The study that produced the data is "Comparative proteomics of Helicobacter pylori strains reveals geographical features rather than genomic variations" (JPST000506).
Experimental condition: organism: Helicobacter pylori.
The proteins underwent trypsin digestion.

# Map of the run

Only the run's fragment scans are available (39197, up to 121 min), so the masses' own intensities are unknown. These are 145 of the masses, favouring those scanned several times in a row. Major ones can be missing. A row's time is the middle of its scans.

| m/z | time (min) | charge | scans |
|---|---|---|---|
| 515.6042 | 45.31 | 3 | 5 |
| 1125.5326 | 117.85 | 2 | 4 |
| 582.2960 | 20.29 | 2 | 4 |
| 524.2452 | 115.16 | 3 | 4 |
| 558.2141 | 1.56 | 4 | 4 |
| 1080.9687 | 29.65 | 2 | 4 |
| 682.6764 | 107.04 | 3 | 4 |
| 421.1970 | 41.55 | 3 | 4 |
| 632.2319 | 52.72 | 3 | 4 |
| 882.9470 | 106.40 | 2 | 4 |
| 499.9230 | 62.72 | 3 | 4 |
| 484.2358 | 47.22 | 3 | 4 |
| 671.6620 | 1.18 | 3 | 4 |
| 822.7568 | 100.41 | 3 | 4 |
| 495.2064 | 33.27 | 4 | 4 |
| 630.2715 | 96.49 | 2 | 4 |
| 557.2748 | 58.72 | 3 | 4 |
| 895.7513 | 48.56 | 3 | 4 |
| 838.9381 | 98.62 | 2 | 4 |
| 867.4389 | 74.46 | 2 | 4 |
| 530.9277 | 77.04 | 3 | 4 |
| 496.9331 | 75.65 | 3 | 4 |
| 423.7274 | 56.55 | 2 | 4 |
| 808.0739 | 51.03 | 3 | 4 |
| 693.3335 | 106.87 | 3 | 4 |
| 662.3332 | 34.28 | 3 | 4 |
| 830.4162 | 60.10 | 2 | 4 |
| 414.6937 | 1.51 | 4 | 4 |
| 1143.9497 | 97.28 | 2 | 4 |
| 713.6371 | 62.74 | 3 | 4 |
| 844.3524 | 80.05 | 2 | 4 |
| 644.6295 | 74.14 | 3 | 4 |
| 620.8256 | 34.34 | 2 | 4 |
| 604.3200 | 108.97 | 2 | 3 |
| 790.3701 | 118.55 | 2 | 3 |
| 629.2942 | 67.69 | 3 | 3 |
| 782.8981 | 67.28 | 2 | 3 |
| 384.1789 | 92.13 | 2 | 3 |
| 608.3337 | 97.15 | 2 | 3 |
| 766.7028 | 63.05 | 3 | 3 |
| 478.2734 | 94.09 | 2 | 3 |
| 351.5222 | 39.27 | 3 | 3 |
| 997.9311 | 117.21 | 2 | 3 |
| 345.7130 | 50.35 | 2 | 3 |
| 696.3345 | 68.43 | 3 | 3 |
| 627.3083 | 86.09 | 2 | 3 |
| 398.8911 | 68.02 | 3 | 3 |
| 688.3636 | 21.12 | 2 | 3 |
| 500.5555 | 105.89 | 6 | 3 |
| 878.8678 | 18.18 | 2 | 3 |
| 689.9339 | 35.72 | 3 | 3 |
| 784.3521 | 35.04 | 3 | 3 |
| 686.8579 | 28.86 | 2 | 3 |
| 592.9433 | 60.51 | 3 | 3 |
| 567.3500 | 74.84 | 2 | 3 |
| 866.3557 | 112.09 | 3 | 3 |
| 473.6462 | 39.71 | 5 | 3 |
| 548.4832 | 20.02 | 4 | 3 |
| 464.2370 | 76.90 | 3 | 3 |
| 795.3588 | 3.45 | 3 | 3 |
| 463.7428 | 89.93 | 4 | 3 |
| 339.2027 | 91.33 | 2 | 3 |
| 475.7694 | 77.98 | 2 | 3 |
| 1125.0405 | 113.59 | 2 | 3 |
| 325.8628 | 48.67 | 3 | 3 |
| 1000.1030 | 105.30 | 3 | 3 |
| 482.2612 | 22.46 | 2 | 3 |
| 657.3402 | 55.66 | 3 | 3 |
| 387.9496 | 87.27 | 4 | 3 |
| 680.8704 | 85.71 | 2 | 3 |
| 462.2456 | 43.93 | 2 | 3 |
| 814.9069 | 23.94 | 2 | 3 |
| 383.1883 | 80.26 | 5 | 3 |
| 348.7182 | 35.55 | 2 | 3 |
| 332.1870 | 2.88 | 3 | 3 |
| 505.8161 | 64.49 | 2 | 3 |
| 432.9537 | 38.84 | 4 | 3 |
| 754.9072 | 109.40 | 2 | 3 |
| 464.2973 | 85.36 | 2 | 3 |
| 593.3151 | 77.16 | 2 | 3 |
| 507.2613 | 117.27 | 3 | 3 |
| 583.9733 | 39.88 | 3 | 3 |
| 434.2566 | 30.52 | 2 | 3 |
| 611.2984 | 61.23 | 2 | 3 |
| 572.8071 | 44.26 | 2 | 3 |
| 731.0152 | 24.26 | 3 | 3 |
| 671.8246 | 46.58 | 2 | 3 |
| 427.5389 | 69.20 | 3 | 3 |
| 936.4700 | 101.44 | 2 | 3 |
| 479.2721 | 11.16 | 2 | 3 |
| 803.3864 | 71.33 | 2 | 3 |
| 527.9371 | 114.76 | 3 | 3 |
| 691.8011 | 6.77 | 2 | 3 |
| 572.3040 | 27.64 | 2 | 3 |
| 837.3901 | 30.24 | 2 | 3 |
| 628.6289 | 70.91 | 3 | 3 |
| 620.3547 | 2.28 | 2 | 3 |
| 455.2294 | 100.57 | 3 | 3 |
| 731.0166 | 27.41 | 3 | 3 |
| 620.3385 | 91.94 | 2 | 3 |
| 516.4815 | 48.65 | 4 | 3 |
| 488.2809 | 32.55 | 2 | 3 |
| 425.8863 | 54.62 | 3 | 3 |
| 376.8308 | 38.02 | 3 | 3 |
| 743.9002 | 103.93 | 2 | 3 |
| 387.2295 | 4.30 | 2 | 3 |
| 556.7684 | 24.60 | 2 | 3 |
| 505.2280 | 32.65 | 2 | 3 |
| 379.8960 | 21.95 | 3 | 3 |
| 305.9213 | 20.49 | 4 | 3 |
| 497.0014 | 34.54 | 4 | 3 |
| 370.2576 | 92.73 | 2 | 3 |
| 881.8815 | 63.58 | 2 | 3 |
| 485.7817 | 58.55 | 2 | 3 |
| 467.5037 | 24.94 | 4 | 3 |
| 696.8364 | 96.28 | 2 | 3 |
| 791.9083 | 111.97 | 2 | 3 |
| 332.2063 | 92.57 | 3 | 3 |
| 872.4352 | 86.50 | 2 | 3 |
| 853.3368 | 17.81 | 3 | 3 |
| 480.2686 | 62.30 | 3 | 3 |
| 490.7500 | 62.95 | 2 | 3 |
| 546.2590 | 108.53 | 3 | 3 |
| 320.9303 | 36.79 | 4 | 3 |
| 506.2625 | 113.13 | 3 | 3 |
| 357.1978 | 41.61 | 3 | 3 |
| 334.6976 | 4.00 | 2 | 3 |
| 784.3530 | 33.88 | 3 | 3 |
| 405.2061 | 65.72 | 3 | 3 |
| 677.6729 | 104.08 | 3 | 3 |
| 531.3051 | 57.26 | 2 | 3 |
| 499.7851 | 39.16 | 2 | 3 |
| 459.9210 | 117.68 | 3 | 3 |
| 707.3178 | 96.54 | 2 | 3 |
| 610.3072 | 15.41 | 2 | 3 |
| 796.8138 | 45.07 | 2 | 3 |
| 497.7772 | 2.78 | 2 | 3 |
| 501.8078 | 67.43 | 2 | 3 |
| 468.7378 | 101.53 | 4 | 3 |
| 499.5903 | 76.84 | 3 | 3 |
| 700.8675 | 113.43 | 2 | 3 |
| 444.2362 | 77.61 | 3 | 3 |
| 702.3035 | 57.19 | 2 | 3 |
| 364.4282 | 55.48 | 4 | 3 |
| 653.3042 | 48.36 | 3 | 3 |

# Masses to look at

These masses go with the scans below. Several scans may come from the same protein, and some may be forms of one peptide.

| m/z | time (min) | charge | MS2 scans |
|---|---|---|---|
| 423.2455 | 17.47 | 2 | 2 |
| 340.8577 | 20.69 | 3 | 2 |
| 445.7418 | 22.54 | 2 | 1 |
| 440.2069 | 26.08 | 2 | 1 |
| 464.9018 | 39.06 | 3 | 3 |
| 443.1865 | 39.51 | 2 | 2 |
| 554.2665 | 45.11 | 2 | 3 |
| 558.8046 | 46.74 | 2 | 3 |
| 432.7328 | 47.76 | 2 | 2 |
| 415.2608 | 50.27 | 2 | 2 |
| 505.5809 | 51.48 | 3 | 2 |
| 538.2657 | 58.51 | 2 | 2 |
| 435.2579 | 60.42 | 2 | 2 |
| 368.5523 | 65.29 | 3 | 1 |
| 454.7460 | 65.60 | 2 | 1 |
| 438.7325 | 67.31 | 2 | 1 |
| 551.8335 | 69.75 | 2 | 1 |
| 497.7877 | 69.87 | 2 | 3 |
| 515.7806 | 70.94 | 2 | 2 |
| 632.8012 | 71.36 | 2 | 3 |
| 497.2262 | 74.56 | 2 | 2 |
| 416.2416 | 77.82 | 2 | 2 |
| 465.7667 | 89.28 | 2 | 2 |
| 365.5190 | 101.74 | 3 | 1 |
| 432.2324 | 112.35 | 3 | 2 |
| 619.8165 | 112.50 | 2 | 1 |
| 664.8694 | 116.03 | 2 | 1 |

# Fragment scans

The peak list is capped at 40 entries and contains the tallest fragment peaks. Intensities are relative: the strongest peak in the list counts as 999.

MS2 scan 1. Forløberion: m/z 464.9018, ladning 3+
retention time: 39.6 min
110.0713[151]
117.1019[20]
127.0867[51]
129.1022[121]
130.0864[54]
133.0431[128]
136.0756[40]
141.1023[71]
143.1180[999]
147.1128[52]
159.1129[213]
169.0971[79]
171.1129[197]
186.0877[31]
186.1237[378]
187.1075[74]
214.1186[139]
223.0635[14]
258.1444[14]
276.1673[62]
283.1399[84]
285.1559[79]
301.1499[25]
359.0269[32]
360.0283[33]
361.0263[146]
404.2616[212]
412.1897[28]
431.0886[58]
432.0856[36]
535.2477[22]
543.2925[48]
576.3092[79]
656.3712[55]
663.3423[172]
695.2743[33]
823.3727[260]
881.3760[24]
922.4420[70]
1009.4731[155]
Assigned peaks: y1 +K 147.1128, y3 +TR 404.2616, y5 +GD 576.3092, y6 +S 663.3423, y7 +C[Carbamidomethyl] 823.3727, y7++ 412.1897, y8 +V 922.4420, y9 +S 1009.4731, b2 +GL 171.1129, b3 +N 285.1559, y1-H2O 129.1022, y1-NH3 130.0864, a2 143.1180, int(VS-CO) 159.1129, int(VS-H2O) 169.0971, int(NV-CO) 186.1237, int(VS) 187.1075, int(NV) 214.1186, int(NVS-H2O) 283.1399, int(NVS) 301.1499, imm C(cam) 133.0431
Rank 1: GLNVSVC[Carbamidomethyl]SGDTRK
Confidence: very strong, 99%
Next best: none in contention
From: DUF1104 domain-containing protein (HG562_03345, A0A377RZQ2)

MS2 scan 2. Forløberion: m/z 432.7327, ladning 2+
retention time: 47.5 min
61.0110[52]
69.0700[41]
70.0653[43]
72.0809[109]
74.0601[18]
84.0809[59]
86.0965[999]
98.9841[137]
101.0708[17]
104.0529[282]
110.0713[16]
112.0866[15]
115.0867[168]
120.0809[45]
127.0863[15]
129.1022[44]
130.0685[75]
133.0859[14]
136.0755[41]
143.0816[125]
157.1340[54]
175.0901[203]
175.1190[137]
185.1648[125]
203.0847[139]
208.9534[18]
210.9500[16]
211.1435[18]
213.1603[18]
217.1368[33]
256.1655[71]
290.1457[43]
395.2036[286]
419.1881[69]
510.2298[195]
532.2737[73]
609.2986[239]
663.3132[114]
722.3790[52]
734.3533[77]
Assigned peaks: y1 +R 175.1190, y3 +GY 395.2036, y4 +D 510.2298, y5 +V 609.2986, y6 +I 722.3790, b2 +AA 143.0816, b3 +I 256.1655, a2 115.0867, int(IV-CO) 185.1648, int(IV) 213.1603, imm V 72.0809, imm L/I 86.0965, imm R-NH3 112.0866, imm Y 136.0755
Rank 1: AAIVDGYR
Confidence: very strong, 99%
Next best: none in contention
From: Lipoprotein (DD776_04525, A0A2A6Z654)
Another precursor seems to contribute: MAMIEDR, charge 2, m/z 433.20; its peaks: b2 203.0847, y2 290.1457, y3 419.1881, y4 532.2737, y5 663.3132, y6 734.3533

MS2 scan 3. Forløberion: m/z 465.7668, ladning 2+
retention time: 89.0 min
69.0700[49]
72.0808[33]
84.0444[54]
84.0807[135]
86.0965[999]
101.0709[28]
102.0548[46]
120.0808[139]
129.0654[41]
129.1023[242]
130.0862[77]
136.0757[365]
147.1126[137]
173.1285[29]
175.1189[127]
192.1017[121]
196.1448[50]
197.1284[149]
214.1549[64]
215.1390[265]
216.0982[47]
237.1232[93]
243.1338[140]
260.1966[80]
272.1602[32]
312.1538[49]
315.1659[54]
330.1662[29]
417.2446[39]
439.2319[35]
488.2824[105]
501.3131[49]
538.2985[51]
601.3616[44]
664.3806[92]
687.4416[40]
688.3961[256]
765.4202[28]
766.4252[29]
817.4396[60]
Assigned peaks: y1 +R 175.1189, y3 +IE 417.2446, y4 +A 488.2824, y5 +L 601.3616, y6 +S 688.3961, y7 +E 817.4396, b2 +IE 243.1338, b3 +S 330.1662, b3-H2O 312.1538, a2 215.1390, int(SLA) 272.1602, imm E-H2O 84.0444, imm L/I 86.0965, imm E 102.0548
Rank 1: IESLAIER
Confidence: very strong, 99%
Next best: none in contention
From: Serine hydroxymethyltransferase (glyA, P56089)

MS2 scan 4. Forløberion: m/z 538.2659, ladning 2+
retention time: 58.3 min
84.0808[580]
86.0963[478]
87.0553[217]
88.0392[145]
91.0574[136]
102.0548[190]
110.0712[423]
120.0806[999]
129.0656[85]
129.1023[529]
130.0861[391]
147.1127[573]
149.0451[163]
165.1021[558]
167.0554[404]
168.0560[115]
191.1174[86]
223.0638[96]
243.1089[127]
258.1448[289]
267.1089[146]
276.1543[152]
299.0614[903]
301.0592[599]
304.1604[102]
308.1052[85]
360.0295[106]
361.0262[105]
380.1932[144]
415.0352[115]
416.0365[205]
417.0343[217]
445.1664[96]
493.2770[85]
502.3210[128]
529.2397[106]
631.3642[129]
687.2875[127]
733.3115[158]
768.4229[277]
Assigned peaks: y1 +K 147.1127, y2 +E 276.1543, y4 +LL 502.3210, y5 +E 631.3642, y6 +H 768.4229, b2 +FC[Carbamidomethyl] 308.1052, b3 +H 445.1664, b5 +EL 687.2875, y1-H2O 129.1023, y1-NH3 130.0861, y2-H2O 258.1448, int(HEL) 380.1932, int(HELL) 493.2770, imm K-NH3 84.0808, imm L/I 86.0963, imm E 102.0548, imm H 110.0712, imm F 120.0806
Rank 1: FC[Carbamidomethyl]HELLEK
Confidence: very strong, 99%
Next best: none in contention
From: Aminotransferase (HPATCC43504_00870, A0AAD1DEH0)

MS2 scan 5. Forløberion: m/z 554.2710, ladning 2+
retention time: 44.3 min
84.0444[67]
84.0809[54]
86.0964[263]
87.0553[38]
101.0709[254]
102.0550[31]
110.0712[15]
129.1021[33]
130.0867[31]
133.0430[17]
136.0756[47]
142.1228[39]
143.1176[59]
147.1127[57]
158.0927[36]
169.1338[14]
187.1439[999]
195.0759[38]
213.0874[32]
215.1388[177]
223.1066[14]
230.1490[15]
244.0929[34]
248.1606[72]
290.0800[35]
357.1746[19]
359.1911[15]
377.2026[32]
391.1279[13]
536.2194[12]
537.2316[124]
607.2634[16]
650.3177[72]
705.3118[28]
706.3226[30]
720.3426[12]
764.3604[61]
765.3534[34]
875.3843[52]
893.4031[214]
Assigned peaks: y1 +K 147.1127, y2 +T 248.1606, y3 +E 377.2026, y4 +C[Carbamidomethyl] 537.2316, y5 +I 650.3177, y6 +N 764.3604, y7 +E 893.4031, b2 +TL 215.1388, y1-H2O 129.1021, y1-NH3 130.0867, y2-H2O 230.1490, y3-H2O 359.1911, y7-H2O 875.3843, a2 187.1439, int(EN) 244.0929, int(C[Carbamidomethyl]E) 290.0800, int(LEN) 357.1746, int(C[Carbamidomethyl]ET) 391.1279, imm E-H2O 84.0444, imm K-NH3 84.0809, imm L/I 86.0964, imm N 87.0553, imm E 102.0550, imm C(cam) 133.0430
Rank 1: TLENIC[Carbamidomethyl]ETK
Confidence: very strong, 99%
Next best: none in contention
From: UDP-N-acetylmuramoyl-tripeptide--D-alanyl-D-alanine ligase (EC547_00285, A0AB37V2E2)

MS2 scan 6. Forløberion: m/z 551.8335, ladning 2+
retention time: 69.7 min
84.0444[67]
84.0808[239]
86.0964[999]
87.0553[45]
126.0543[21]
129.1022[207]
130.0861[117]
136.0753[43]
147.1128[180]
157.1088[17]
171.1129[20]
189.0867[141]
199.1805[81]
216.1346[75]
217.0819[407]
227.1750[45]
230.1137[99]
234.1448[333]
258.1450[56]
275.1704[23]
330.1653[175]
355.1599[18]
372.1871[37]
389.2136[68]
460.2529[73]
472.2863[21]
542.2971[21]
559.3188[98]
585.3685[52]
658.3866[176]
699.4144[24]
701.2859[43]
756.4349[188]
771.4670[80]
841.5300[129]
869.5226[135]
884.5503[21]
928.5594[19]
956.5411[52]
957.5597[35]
Assigned peaks: y1 +K 147.1128, y2 +S 234.1448, b4 472.2863, b5 +I 585.3685, b6 +N 699.4144, b7 +G 756.4349, b8 +L 869.5226, b9 +S 956.5411, y1-H2O 129.1022, y1-NH3 130.0861, y2-H2O 216.1346, a8 841.5300, a9 928.5594, int(GL) 171.1129, int(GLS) 258.1450, int(NGLS) 372.1871, imm K-NH3 84.0808, imm L/I 86.0964, imm N 87.0553
Rank 1: RTITINGLSK
Confidence: very strong, 99%
Next best: none in contention
From: Aminotransferase (HPATCC43504_00870, A0AAD1DEH0)

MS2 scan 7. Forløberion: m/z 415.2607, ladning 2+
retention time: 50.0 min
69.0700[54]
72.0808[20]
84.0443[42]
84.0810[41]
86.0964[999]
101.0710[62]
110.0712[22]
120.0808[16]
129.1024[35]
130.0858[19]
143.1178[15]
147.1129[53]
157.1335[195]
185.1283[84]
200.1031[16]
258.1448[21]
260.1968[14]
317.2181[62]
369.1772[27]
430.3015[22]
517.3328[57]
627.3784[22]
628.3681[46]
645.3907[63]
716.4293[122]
Assigned peaks: y1 +K 147.1129, y2 +I 260.1968, y3 +G 317.2181, y4 +L 430.3015, y5 +S 517.3328, y6 +Q 645.3907, y7 +A 716.4293, b2 +IA 185.1283, y1-H2O 129.1024, y1-NH3 130.0858, y6-H2O 627.3784, y6-NH3 628.3681, a2 157.1335, int(AQ) 200.1031, int(SLG) 258.1448, imm Q-NH3 84.0443, imm K-NH3 84.0810, imm L/I 86.0964, imm Q 101.0710
Rank 1: IAQSLGIK
Confidence: very strong, 99%
Next best: none in contention
From: Diaminopimelate decarboxylase (lysA, B4XMC6)

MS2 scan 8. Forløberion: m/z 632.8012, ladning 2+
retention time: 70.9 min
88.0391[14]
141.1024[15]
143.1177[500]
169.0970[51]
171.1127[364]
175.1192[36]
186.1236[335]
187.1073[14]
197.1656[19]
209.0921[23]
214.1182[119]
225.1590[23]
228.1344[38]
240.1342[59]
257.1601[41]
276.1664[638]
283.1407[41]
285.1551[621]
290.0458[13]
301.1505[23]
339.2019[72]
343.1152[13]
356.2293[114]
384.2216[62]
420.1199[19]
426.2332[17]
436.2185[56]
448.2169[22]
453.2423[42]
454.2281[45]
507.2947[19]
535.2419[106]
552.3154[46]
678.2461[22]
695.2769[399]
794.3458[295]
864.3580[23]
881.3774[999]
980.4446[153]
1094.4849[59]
Against scan 1, this peptide measures about 128.10 Da lighter. The peaks in common include that scan's b2 and b3. Shifted by that mass: scan 1's y3 to 276.1664 (y2 here), y5 to 448.2169 (y4 here), y6 to 535.2419 (y5 here), y7 to 695.2769 (y6 here), y8 to 794.3458 (y7 here).
Assigned peaks: y1 +R 175.1192, y2 +T 276.1664, y4 +GD 448.2169, y5 +S 535.2419, y6 +C[Carbamidomethyl] 695.2769, y7 +V 794.3458, y8 +S 881.3774, y9 +V 980.4446, y10 +N 1094.4849, b2 +GL 171.1127, b3 +N 285.1551, b4 +V 384.2216, y6-NH3 678.2461, y8-NH3 864.3580, b5-H2O 453.2423, b5-NH3 454.2281, b6-H2O 552.3154, a2 143.1177, a3 257.1601, a4 356.2293, int(VS-H2O) 169.0970, int(NV-CO) 186.1236, int(VS) 187.1073, int(NV) 214.1182, int(LN) 228.1344, int(NVS-H2O) 283.1407, int(NVS) 301.1505, int(C[Carbamidomethyl]SGD) 420.1199, imm D 88.0391
Rank 1: GLNVSVC[Carbamidomethyl]SGDTR
Confidence: very strong, 99%
Next best: none in contention
From: DUF1104 domain-containing protein (HG562_03345, A0A377RZQ2)

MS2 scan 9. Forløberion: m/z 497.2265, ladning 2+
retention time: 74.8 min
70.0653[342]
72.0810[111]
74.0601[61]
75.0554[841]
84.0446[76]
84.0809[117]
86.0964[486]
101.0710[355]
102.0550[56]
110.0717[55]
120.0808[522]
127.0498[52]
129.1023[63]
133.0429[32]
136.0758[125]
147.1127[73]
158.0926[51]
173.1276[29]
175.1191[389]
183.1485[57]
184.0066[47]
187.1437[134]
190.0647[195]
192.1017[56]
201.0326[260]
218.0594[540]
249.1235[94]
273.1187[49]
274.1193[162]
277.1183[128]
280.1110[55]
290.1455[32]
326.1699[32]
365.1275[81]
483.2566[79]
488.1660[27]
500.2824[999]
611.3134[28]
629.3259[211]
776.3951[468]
Assigned peaks: y1 +R 175.1191, y2 +D 290.1455, y4 +PI 500.2824, y5 +E 629.3259, y6 +F 776.3951, b2 +GC[Carbamidomethyl] 218.0594, b3 +F 365.1275, y1-NH3 158.0926, y2-NH3 273.1187, y4-NH3 483.2566, y5-H2O 611.3134, a2 190.0647, int(FE-CO) 249.1235, int(FE) 277.1183, int(PID) 326.1699, imm P 70.0653, imm E-H2O 84.0446, imm L/I 86.0964, imm E 102.0550, imm F 120.0808, imm C(cam) 133.0429
Rank 1: GC[Carbamidomethyl]FEPIDR
Confidence: very strong, 99%
Next best: none in contention
From: Restriction endonuclease (B0X64_09995, A0A2A6UR99)

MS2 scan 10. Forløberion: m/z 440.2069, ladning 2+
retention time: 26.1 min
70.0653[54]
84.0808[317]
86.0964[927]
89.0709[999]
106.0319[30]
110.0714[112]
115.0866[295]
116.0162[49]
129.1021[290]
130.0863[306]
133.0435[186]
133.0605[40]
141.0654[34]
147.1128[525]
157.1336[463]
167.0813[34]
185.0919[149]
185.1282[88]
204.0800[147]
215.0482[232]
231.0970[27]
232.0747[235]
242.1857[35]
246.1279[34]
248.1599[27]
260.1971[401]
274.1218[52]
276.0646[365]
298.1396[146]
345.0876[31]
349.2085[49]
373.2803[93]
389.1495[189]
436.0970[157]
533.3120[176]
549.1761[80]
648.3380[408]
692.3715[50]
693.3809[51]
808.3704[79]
Assigned peaks: y1 +K 147.1128, y2 +L 260.1971, y3 +I 373.2803, y4 +C[Carbamidomethyl] 533.3120, y5 +D 648.3380, y6 +C[Carbamidomethyl] 808.3704, b2 +AC[Carbamidomethyl] 232.0747, y1-H2O 129.1021, y1-NH3 130.0863, y2-H2O 242.1857, a2 204.0800, int(C[Carbamidomethyl]I-CO) 246.1279, int(C[Carbamidomethyl]I) 274.1218, int(C[Carbamidomethyl]D) 276.0646, int(DC[Carbamidomethyl]I) 389.1495, int(C[Carbamidomethyl]DC[Carbamidomethyl]) 436.0970, int(C[Carbamidomethyl]DC[Carbamidomethyl]I) 549.1761, imm K-NH3 84.0808, imm L/I 86.0964, imm C(cam) 133.0435
Rank 1: AC[Carbamidomethyl]DC[Carbamidomethyl]ILK
Confidence: very strong, 99%
Next best: none in contention
From: Fumarate hydratase class II (fumC, Q9ZJQ9)

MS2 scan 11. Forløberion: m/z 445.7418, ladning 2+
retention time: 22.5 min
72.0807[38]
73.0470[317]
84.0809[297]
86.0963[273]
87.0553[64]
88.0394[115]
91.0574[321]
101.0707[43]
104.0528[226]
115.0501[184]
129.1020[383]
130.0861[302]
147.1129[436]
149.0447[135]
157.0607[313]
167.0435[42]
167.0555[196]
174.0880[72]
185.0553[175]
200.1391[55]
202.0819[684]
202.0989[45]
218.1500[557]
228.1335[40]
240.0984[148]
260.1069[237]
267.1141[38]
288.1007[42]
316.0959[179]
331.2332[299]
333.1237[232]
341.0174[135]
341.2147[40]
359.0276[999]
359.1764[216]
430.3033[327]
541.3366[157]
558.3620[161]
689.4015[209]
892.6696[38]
Assigned peaks: y1 +K 147.1129, y2 +A 218.1500, y3 +L 331.2332, y4 +V 430.3033, y5 +Q 558.3620, y6 +M 689.4015, b2 +SN 202.0819, b3 +M 333.1237, y1-H2O 129.1020, y1-NH3 130.0861, y2-H2O 200.1391, y5-NH3 541.3366, b2-NH3 185.0553, b3-NH3 316.0959, a2 174.0880, int(QV) 228.1335, int(MQ) 260.1069, int(MQV) 359.1764, imm V 72.0807, imm K-NH3 84.0809, imm L/I 86.0963, imm N 87.0553, imm Q 101.0707, imm M 104.0528
Rank 1: SNMQVLAK
Confidence: very strong, 99%
Next best: none in contention
From: Serine hydroxymethyltransferase (glyA, P56089)

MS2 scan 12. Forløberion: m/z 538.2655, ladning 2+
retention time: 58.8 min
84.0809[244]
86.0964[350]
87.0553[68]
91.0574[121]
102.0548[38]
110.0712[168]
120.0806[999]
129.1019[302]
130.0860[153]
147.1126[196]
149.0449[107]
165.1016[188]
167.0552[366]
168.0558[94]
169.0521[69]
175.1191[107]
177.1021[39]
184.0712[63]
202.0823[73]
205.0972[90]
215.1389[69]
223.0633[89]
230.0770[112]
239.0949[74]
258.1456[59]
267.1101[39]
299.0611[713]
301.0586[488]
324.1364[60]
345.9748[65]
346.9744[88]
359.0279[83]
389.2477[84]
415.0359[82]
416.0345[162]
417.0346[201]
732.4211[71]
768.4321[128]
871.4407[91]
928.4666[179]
Assigned peaks: y1 +K 147.1126, y6 768.4321, y7 +C[Carbamidomethyl] 928.4666, y1-H2O 129.1019, y1-NH3 130.0860, y2-H2O 258.1456, imm K-NH3 84.0809, imm L/I 86.0964, imm E 102.0548, imm H 110.0712, imm F 120.0806
Rank 1: FC[Carbamidomethyl]HELLEK
Confidence: strong, 90%
Next best: none in contention
From: Aminotransferase (HPATCC43504_00870, A0AAD1DEH0)

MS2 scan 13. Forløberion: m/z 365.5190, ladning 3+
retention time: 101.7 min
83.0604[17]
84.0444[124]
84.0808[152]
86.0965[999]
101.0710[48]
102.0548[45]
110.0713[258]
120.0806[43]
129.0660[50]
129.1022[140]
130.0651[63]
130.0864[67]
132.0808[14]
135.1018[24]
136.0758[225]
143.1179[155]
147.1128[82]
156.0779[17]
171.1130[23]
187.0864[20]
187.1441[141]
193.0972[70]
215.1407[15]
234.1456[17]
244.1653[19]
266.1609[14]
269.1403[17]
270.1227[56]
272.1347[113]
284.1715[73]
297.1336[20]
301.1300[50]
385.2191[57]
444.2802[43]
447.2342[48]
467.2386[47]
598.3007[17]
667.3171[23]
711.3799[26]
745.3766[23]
Assigned peaks: y1 +K 147.1128, y2 +H 284.1715, y3 +Y 447.2342, y5 +GY 667.3171, y1-H2O 129.1022, y1-NH3 130.0864, y2-H2O 266.1609, b2-H2O 297.1336, b4-H2O 467.2386, a1 101.0710, int(LG-CO) 143.1179, int(LG) 171.1130, int(YH) 301.1300, imm Q-NH3 84.0444, imm K-NH3 84.0808, imm L/I 86.0965, imm H 110.0713, imm Y 136.0758
Rank 1: QWLGYYHK
Confidence: very strong, 98%
Next best: none in contention
From: Endolytic murein transglycosylase (mltG, O25309)

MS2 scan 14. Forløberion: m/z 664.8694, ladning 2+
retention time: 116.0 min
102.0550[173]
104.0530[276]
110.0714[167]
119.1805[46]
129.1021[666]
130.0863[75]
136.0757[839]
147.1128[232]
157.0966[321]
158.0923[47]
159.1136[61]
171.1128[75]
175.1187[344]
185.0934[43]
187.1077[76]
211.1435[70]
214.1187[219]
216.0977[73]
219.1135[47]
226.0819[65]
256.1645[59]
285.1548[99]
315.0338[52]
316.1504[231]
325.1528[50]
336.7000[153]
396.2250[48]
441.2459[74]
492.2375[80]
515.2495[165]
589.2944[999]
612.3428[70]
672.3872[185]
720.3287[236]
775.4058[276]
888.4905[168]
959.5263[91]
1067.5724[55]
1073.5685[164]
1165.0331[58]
Assigned peaks: y1 +K 147.1128, y5 612.3428, y6 +Y 775.4058, y7 +I 888.4905, y8 +A 959.5263, y9 +N 1073.5685, b2 +GV 157.0966, b3 +V 256.1645, b5 +NA 441.2459, y1-NH3 130.0863, a2 129.1021, int(VN) 214.1187, int(NT) 216.0977, int(VNA) 285.1548, imm H 110.0714, imm Y 136.0757
Rank 1: GVVNAIYHNTIK
Confidence: very strong, 99%
Next best: none in contention
From: Glycosyltransferase family 8 protein (HG562_05355, A0AAE7P6K4)

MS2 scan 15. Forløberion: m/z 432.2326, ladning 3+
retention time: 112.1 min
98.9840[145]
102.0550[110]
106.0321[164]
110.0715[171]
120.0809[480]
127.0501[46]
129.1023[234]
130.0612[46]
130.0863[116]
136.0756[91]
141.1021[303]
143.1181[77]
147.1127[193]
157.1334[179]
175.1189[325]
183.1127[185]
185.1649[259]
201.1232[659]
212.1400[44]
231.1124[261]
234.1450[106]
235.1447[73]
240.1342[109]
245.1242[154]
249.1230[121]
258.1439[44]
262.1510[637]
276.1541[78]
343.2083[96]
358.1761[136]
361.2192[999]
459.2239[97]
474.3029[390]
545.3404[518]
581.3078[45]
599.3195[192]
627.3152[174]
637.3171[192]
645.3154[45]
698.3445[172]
Assigned peaks: -
Rank 1: unknown

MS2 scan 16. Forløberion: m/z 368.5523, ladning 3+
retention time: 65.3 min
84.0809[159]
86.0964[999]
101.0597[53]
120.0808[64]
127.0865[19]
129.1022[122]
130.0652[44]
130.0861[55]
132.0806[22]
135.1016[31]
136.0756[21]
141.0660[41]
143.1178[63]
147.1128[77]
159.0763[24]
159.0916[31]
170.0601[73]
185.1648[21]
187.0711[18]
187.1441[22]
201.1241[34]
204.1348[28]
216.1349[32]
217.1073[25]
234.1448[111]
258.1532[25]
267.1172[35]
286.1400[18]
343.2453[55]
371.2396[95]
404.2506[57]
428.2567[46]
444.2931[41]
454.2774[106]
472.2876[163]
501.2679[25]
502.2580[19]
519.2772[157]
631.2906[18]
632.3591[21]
Compared with scan 6, this peptide measures about 0.98 Da heavier. Shared peaks include scan 6's b4, y1 and y2.
Assigned peaks: y1 +K 147.1128, y2 +S 234.1448, y4 +GL 404.2506, y5 +N[Deamidated] 519.2772, y6 +I 632.3591, b2 +RT 258.1532, b3 +I 371.2396, b4 +T 472.2876, y1-H2O 129.1022, y1-NH3 130.0861, y2-H2O 216.1349, y5-H2O 501.2679, b4-H2O 454.2774, a3 343.2453, a4 444.2931, int(LS) 201.1241, int(IN[Deamidated]G) 286.1400, imm K-NH3 84.0809, imm L/I 86.0964
Rank 1: RTITIN[Deamidated]GLSK
Confidence: very strong, 99%
Next best: none in contention
From: Aminotransferase (HPATCC43504_00870, A0AAD1DEH0)

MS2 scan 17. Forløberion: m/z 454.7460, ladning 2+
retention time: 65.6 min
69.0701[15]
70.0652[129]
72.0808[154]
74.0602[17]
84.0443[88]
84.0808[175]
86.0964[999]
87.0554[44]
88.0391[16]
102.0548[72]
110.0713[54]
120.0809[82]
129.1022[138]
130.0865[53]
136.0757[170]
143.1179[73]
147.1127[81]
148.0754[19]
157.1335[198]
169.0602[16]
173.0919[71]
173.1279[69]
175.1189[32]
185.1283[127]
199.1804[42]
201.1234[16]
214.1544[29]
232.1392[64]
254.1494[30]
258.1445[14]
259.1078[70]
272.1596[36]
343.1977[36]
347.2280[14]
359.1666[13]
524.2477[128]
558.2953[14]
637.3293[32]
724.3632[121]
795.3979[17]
Assigned peaks: y1 +R 175.1189, y2 +G 232.1392, y4 +YE 524.2477, y5 +L 637.3293, y6 +S 724.3632, y7 +A 795.3979, b2 +LA 185.1283, b3 +S 272.1596, b3-H2O 254.1494, a2 157.1335, int(SL-CO) 173.1279, int(SL) 201.1234, imm E-H2O 84.0443, imm L/I 86.0964, imm E 102.0548, imm Y 136.0757
Rank 1: LASLYEGR
Confidence: very strong, 99%
Next best: none in contention
From: UDP-N-acetylmuramoyl-tripeptide--D-alanyl-D-alanine ligase (EC547_00285, A0AB37V2E2)

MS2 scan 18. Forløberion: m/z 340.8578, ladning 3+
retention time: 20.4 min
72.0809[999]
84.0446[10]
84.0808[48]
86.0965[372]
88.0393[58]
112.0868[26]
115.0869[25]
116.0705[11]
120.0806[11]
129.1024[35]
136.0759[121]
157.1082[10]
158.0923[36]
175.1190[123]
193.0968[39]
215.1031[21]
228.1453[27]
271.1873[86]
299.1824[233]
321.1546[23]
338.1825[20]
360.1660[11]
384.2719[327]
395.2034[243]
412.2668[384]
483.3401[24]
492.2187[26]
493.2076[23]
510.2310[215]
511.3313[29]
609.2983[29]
Relative to scan 2, the neutral mass is about 156.10 Da heavier. The peaks in common include scan 2's y1, y3, y4 and y5. Moved by the same mass: scan 2's b2 to 299.1824 (b3 here), b3 to 412.2668 (b4 here).
Assigned peaks: y1 +R 175.1190, y2 +Y 338.1825, y3 +G 395.2034, y4 +D 510.2310, y5 +V 609.2983, b2 +RA 228.1453, b3 +A 299.1824, b4 +I 412.2668, b5 +V 511.3313, y1-H2O 157.1082, y1-NH3 158.0923, y2-NH3 321.1546, y4-H2O 492.2187, y4-NH3 493.2076, a3 271.1873, a4 384.2719, a5 483.3401, int(VD) 215.1031, imm V 72.0809, imm L/I 86.0965, imm D 88.0393, imm R-NH3 112.0868, imm Y 136.0759
Rank 1: RAAIVDGYR
Confidence: very strong, 99%
Next best: none in contention
From: Lipoprotein (DD776_04525, A0A2A6Z654)

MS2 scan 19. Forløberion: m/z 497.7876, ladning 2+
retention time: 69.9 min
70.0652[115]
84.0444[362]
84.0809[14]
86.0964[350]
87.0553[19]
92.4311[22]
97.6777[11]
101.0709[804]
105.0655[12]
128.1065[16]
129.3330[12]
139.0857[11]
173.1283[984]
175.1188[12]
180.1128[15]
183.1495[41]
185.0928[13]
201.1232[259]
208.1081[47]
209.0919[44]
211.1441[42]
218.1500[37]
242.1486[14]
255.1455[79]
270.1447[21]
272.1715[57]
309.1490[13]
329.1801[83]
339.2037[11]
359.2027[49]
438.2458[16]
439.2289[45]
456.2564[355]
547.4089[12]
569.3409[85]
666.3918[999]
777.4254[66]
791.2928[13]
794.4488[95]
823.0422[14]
Assigned peaks: y1 +R 175.1188, y2 +P 272.1715, y3 +S 359.2027, y4 +P 456.2564, y5 +L 569.3409, y6 +P 666.3918, y7 +Q 794.4488, b2 +SI 201.1232, b3 +Q 329.1801, y2-NH3 255.1455, y4-H2O 438.2458, y4-NH3 439.2289, y7-NH3 777.4254, a2 173.1283, int(PL-CO) 183.1495, int(PS) 185.0928, int(PL) 211.1441, int(IQ) 242.1486, int(IQP) 339.2037, imm P 70.0652, imm Q-NH3 84.0444, imm L/I 86.0964, imm Q 101.0709
Rank 1: SIQPLPSPR
Confidence: very strong, 99%
Next best: none in contention
From: Lipoprotein (DD776_04525, A0A2A6Z654)

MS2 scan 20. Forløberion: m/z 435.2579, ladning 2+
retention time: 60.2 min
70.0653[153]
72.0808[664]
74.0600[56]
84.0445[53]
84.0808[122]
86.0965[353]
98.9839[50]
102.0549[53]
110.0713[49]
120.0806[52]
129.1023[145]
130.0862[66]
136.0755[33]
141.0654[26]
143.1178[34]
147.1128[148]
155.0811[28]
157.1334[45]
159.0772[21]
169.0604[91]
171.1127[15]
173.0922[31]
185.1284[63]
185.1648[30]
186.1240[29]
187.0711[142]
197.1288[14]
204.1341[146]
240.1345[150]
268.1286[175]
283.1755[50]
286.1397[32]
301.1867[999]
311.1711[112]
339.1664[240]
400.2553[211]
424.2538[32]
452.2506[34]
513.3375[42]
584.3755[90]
Assigned peaks: y1 +K 147.1128, y2 +G 204.1341, y3 +P 301.1867, y4 +V 400.2553, y5 +L 513.3375, y6 +A 584.3755, b2 +EG 187.0711, b3 +V 286.1397, y1-H2O 129.1023, y1-NH3 130.0862, y2-H2O 186.1240, y3-H2O 283.1755, b2-H2O 169.0604, b3-H2O 268.1286, b4-H2O 339.1664, b5-H2O 452.2506, a1 102.0549, a2 159.0772, int(VA-CO) 143.1178, int(PG) 155.0811, int(AL-CO) 157.1334, int(VA) 171.1127, int(AL) 185.1284, int(VP) 197.1288, imm P 70.0653, imm V 72.0808, imm E-H2O 84.0445, imm K-NH3 84.0808, imm L/I 86.0965
Rank 1: EGVALVPGK
Confidence: very strong, 99%
Next best: none in contention
From: Aminotransferase (HPATCC43504_00870, A0AAD1DEH0)

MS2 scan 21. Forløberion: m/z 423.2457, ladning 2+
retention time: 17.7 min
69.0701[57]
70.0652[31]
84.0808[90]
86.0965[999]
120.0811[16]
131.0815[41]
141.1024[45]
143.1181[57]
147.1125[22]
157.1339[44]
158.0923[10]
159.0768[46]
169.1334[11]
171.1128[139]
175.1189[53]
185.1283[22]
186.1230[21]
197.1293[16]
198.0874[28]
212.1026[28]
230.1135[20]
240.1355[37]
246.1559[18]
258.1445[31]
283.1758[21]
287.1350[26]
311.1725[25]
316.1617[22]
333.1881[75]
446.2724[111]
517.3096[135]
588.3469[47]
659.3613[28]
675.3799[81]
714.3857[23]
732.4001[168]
Assigned peaks: y1 +R 175.1189, y2 +A 246.1559, y3 +S 333.1881, y4 +L 446.2724, y5 +A 517.3096, y6 +A 588.3469, y7 +S 675.3799, y8 +G 732.4001, b2 +IG 171.1128, b3 +S 258.1445, y1-NH3 158.0923, y3-NH3 316.1617, y8-H2O 714.3857, b3-H2O 240.1355, b4-H2O 311.1725, a2 143.1181, int(SA-CO) 131.0815, int(AL-CO) 157.1339, int(SA) 159.0768, int(AL) 185.1283, int(SAA-H2O) 212.1026, int(SAA) 230.1135, int(GSAA) 287.1350, imm L/I 86.0965
Rank 1: IGSAALSAR
Confidence: very strong, 99%
Next best: none in contention
From: Serine hydroxymethyltransferase (glyA, P56089)

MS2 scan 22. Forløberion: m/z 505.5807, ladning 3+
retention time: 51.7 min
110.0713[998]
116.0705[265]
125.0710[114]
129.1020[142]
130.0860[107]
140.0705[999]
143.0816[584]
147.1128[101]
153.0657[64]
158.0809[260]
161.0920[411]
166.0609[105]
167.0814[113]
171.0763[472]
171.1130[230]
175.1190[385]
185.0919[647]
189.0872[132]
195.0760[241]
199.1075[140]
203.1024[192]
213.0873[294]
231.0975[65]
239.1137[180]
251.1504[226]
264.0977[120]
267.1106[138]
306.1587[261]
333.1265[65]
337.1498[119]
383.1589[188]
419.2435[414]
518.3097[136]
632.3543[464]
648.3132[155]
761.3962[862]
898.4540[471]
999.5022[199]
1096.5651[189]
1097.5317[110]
Assigned peaks: y1 +R 175.1190, y2 +M 306.1587, y3 +L 419.2435, y4 +V 518.3097, y5 +N 632.3543, y6 +E 761.3962, y7 +H 898.4540, y8 +T 999.5022, y9 +P 1096.5651, b2 +ET 231.0975, b2-H2O 213.0873, a2 203.1024, int(TS-CO) 161.0920, int(TS-H2O) 171.0763, int(TP-CO) 171.1130, int(TS) 189.0872, int(TP) 199.1075, int(TH) 239.1137, int(HE) 267.1106, imm H 110.0713
Rank 1: ETSTPTHENVLMR
Confidence: very strong, 99%
Next best: none in contention
From: Magnesium transport protein CorA (corA, A0A1A9H9K1)

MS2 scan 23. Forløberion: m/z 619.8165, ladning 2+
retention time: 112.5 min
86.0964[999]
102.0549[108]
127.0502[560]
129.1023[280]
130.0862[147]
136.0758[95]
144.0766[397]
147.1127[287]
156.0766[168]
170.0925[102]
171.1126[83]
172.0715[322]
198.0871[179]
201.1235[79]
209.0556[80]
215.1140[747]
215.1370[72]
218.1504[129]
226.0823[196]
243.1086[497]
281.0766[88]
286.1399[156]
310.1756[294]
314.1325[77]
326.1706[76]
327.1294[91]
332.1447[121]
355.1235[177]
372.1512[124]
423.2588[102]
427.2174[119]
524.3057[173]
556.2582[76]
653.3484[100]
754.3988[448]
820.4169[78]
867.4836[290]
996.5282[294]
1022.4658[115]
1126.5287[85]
Assigned peaks: y1 +K 147.1127, y2 +Y 310.1756, y3 +I 423.2588, y4 +T 524.3057, y5 +E 653.3484, y6 +T 754.3988, y7 +I 867.4836, y8 +E 996.5282, b1 +[Carbamidomethyl]-N 172.0715, b2 +A 243.1086, b3 +E 372.1512, y1-H2O 129.1023, y1-NH3 130.0862, b2-NH3 226.0823, b3-NH3 355.1235, a1 144.0766, a2 215.1140, int(IT) 215.1370, int(TET-H2O) 314.1325, int(TET) 332.1447, imm L/I 86.0964, imm E 102.0549, imm Y 136.0758
Rank 1: [Carbamidomethyl]-NAEITETIYK
Confidence: moderate, 75%
Next best: none in contention
From: Lipoprotein (DD776_04525, A0A2A6Z654), if the peptide is right

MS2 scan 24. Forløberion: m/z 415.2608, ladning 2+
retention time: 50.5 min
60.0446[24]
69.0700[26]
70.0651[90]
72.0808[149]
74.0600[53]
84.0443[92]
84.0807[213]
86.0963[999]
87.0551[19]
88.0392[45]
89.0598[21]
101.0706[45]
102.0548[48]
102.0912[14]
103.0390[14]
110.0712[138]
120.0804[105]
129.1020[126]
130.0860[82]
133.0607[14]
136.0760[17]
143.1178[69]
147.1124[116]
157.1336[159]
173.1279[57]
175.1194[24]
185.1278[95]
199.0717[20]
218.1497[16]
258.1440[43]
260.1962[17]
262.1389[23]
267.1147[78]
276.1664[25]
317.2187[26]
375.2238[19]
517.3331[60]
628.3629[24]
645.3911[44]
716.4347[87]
The same precursor as scan 7. The peaks in common include scan 7's b2, y1, y2, y3, y5, y6 and y7.
Assigned peaks: y1 +K 147.1124, y2 +I 260.1962, y3 +G 317.2187, y5 +SL 517.3331, y6 +Q 645.3911, y7 +A 716.4347, b2 +IA 185.1278, y1-H2O 129.1020, y1-NH3 130.0860, y6-NH3 628.3629, a2 157.1336, int(SLG) 258.1440, imm S 60.0446, imm Q-NH3 84.0443, imm K-NH3 84.0807, imm L/I 86.0963, imm Q 101.0706
Rank 1: IAQSLGIK
Confidence: very strong, 99%
Next best: none in contention
From: Diaminopimelate decarboxylase (lysA, B4XMC6)

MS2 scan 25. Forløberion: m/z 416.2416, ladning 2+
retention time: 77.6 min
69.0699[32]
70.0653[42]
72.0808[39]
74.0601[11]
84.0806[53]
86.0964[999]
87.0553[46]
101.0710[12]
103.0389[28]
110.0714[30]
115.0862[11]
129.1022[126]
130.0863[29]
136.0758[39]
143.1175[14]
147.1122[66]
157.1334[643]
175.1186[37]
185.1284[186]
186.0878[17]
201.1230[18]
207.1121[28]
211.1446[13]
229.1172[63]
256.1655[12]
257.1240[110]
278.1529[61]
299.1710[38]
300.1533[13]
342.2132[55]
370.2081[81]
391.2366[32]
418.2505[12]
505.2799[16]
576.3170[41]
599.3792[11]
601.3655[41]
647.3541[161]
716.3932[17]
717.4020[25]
Assigned peaks: y1 +K 147.1122, y2 +M 278.1529, y3 +L 391.2366, y4 +N 505.2799, y5 +A 576.3170, y6 +A 647.3541, b2 +AL 185.1284, b3 +A 256.1655, y1-H2O 129.1022, y1-NH3 130.0863, a2 157.1334, int(AN) 186.0878, int(AAN) 257.1240, int(ANL) 299.1710, int(LAAN) 370.2081, imm K-NH3 84.0806, imm L/I 86.0964, imm N 87.0553
Rank 1: ALAANLMK
Confidence: very strong, 99%
Next best: none in contention
From: Fumarate hydratase class II (fumC, Q9ZJQ9)

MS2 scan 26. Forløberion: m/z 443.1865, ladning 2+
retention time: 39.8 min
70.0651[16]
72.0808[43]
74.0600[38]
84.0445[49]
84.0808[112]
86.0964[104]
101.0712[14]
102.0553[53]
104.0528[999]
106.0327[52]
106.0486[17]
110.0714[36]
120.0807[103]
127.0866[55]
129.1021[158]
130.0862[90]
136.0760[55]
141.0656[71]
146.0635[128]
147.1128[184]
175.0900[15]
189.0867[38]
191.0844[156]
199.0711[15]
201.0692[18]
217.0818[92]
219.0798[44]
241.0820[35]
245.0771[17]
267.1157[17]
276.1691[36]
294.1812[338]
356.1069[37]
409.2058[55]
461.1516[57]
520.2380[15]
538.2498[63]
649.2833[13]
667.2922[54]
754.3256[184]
Assigned peaks: y1 +K 147.1128, y2 +F 294.1812, y3 +D 409.2058, y4 +E 538.2498, y5 +E 667.2922, y6 +S 754.3256, b2 +MS 219.0798, y1-H2O 129.1021, y1-NH3 130.0862, y2-H2O 276.1691, y4-H2O 520.2380, y5-H2O 649.2833, b2-H2O 201.0692, a2 191.0844, int(SE-CO) 189.0867, int(SE-H2O) 199.0711, int(SE) 217.0818, int(ED) 245.0771, int(SEED) 461.1516, imm E-H2O 84.0445, imm K-NH3 84.0808, imm E 102.0553, imm M 104.0528, imm F 120.0807
Rank 1: MSEEDFK
Confidence: very strong, 99%
Next best: none in contention
From: DUF1104 domain-containing protein (HG562_03345, A0A377RZQ2)

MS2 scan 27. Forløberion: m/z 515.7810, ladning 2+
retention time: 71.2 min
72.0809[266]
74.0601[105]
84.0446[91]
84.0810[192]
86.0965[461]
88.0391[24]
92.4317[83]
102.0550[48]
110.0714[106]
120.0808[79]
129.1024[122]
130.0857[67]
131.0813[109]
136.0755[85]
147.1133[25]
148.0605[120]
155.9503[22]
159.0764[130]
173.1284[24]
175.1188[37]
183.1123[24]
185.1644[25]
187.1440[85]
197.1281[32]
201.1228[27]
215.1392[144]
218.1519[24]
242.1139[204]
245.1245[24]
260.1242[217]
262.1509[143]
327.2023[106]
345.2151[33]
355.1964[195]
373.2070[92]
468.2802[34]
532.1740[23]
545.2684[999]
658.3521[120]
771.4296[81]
Assigned peaks: y1 +R 175.1188, y2 +S 262.1509, y5 +PGE 545.2684, y6 +I 658.3521, y7 +L 771.4296, b2 +SA 159.0764, b3 +T 260.1242, b4 +L 373.2070, y2-NH3 245.1245, b3-H2O 242.1139, b4-H2O 355.1964, b5-H2O 468.2802, a2 131.0813, a4 345.2151, int(TL-CO) 187.1440, int(TL-H2O) 197.1281, int(TL) 215.1392, imm T 74.0601, imm E-H2O 84.0446, imm L/I 86.0965, imm E 102.0550
Rank 1: SATLIPGESR
Confidence: very strong, 99%
Next best: none in contention
From: Endolytic murein transglycosylase (mltG, O25309)

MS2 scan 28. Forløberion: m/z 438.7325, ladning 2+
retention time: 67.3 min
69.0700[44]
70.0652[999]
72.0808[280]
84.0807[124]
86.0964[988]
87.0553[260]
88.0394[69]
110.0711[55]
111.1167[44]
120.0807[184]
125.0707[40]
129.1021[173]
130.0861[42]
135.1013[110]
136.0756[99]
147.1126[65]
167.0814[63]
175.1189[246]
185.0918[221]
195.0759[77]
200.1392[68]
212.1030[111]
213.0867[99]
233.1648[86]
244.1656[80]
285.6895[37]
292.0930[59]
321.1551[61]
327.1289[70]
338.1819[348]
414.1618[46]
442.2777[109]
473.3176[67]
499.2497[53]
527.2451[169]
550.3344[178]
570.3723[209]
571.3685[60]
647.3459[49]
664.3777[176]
Assigned peaks: y1 +R 175.1189, y2 +Y 338.1819, y4 +LV 550.3344, y5 +N 664.3777, b2 +DP 213.0867, b3 +N 327.1289, y2-NH3 321.1551, y5-NH3 647.3459, b2-H2O 195.0759, a1 88.0394, a2 185.0918, int(PN) 212.1030, imm P 70.0652, imm V 72.0808, imm L/I 86.0964, imm N 87.0553, imm Y 136.0756
Rank 1: DPNLVYR
Confidence: strong, 85%
Next best: none in contention
From: NAD-dependent protein deacylase (cobB, O25849)

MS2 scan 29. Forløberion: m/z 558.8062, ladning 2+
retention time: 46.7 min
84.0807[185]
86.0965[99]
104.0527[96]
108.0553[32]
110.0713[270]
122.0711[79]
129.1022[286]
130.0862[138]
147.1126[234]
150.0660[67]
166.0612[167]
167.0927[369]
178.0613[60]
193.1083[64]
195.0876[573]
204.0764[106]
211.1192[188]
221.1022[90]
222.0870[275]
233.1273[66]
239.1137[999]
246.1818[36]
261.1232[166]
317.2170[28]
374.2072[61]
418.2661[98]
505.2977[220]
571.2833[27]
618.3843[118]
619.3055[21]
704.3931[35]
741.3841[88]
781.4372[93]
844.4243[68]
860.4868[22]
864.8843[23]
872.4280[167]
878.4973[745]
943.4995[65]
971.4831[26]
Assigned peaks: y1 +K 147.1126, y3 +GL 317.2170, y4 +T 418.2661, y5 +S 505.2977, y6 +I 618.3843, y7 +Y 781.4372, y8 +P 878.4973, b2 +TH 239.1137, y1-H2O 129.1022, y1-NH3 130.0862, y8-H2O 860.4868, b2-H2O 221.1022, a2 211.1192, int(PY-CO) 233.1273, int(PY) 261.1232, int(PYI) 374.2072, int(PYISTG) 619.3055, imm K-NH3 84.0807, imm L/I 86.0965, imm H 110.0713
Rank 1: THPYISTGLK
Confidence: very strong, 99%
Next best: none in contention
From: Diaminopimelate decarboxylase (lysA, B4XMC6)

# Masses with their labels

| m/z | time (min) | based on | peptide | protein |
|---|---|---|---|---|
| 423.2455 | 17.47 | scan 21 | IGSAALSAR | glyA |
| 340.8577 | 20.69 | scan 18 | RAAIVDGYR | Lipoprotein (A0A2A6Z654) |
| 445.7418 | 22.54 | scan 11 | SNMQVLAK | glyA |
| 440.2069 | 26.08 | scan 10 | AC[Carbamidomethyl]DC[Carbamidomethyl]ILK | fumC |
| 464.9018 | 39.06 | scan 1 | GLNVSVC[Carbamidomethyl]SGDTRK | DUF1104 domain-containing protein (A0A377RZQ2) |
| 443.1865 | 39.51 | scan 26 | MSEEDFK | DUF1104 domain-containing protein (A0A377RZQ2) |
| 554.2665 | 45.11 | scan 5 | TLENIC[Carbamidomethyl]ETK | UDP-N-acetylmuramoyl-tripeptide--D-alanyl-D-alanine ligase (A0AB37V2E2) |
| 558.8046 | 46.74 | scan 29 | THPYISTGLK | lysA |
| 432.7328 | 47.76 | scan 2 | AAIVDGYR | Lipoprotein (A0A2A6Z654) |
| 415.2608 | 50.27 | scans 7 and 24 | IAQSLGIK | lysA |
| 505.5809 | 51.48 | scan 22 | ETSTPTHENVLMR | corA |
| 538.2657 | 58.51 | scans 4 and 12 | FC[Carbamidomethyl]HELLEK | Aminotransferase (A0AAD1DEH0) |
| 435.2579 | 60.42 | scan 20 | EGVALVPGK | Aminotransferase (A0AAD1DEH0) |
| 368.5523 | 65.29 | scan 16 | RTITIN[Deamidated]GLSK | Aminotransferase (A0AAD1DEH0) |
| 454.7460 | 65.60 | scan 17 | LASLYEGR | UDP-N-acetylmuramoyl-tripeptide--D-alanyl-D-alanine ligase (A0AB37V2E2) |
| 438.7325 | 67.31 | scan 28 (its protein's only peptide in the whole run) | DPNLVYR | cobB (rests on one peptide) |
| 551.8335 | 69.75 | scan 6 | RTITINGLSK | Aminotransferase (A0AAD1DEH0) |
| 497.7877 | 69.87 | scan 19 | SIQPLPSPR | Lipoprotein (A0A2A6Z654) |
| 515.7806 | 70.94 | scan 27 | SATLIPGESR | mltG |
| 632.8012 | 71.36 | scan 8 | GLNVSVC[Carbamidomethyl]SGDTR | DUF1104 domain-containing protein (A0A377RZQ2) |
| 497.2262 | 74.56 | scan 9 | GC[Carbamidomethyl]FEPIDR | Restriction endonuclease (A0A2A6UR99) |
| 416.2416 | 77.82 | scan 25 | ALAANLMK | fumC |
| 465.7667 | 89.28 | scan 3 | IESLAIER | glyA |
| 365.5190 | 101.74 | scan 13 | QWLGYYHK | mltG |
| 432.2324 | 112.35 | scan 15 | unlabelled | - |
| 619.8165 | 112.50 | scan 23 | [Carbamidomethyl]-NAEITETIYK (uncertain) | Lipoprotein (A0A2A6Z654), if the peptide is right |
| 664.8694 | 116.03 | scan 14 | GVVNAIYHNTIK | Glycosyltransferase family 8 protein (A0AAE7P6K4) |

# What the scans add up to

- Scans 1, 8 and 26: 3 peptides of DUF1104 domain-containing protein (HG562_03345, A0A377RZQ2). These scans cover residues 80-86 and 112-124 of its 140 residues.
- Scans 2, 18 and 19: 3 peptides of Lipoprotein (DD776_04525, A0A2A6Z654). These scans cover residues 58-66 and 121-129 of its 201 residues. Scan 23 may belong here too.
- Scans 3, 11 and 21: 3 peptides of Serine hydroxymethyltransferase (glyA, P56089). These scans cover residues 71-78, 288-295 and 359-367 of its 416 residues.
- Scans 4, 6, 12, 16 and 20: 3 peptides of Aminotransferase (HPATCC43504_00870, A0AAD1DEH0). These scans cover residues 227-236 and 340-356 of its 390 residues.
- Scans 5 and 17: 2 peptides of UDP-N-acetylmuramoyl-tripeptide--D-alanyl-D-alanine ligase (EC547_00285, A0AB37V2E2). These scans cover residues 263-271 and 403-410 of its 493 residues.
- Scans 7, 24 and 29: 2 peptides of Diaminopimelate decarboxylase (lysA, B4XMC6). These scans cover residues 122-129 and 144-153 of its 405 residues.
- Scans 10 and 25: 2 peptides of Fumarate hydratase class II (fumC, Q9ZJQ9). These scans cover residues 75-81 and 282-289 of its 463 residues.
- Scans 13 and 27: 2 peptides of Endolytic murein transglycosylase (mltG, O25309). These scans cover residues 109-118 and 191-198 of its 329 residues.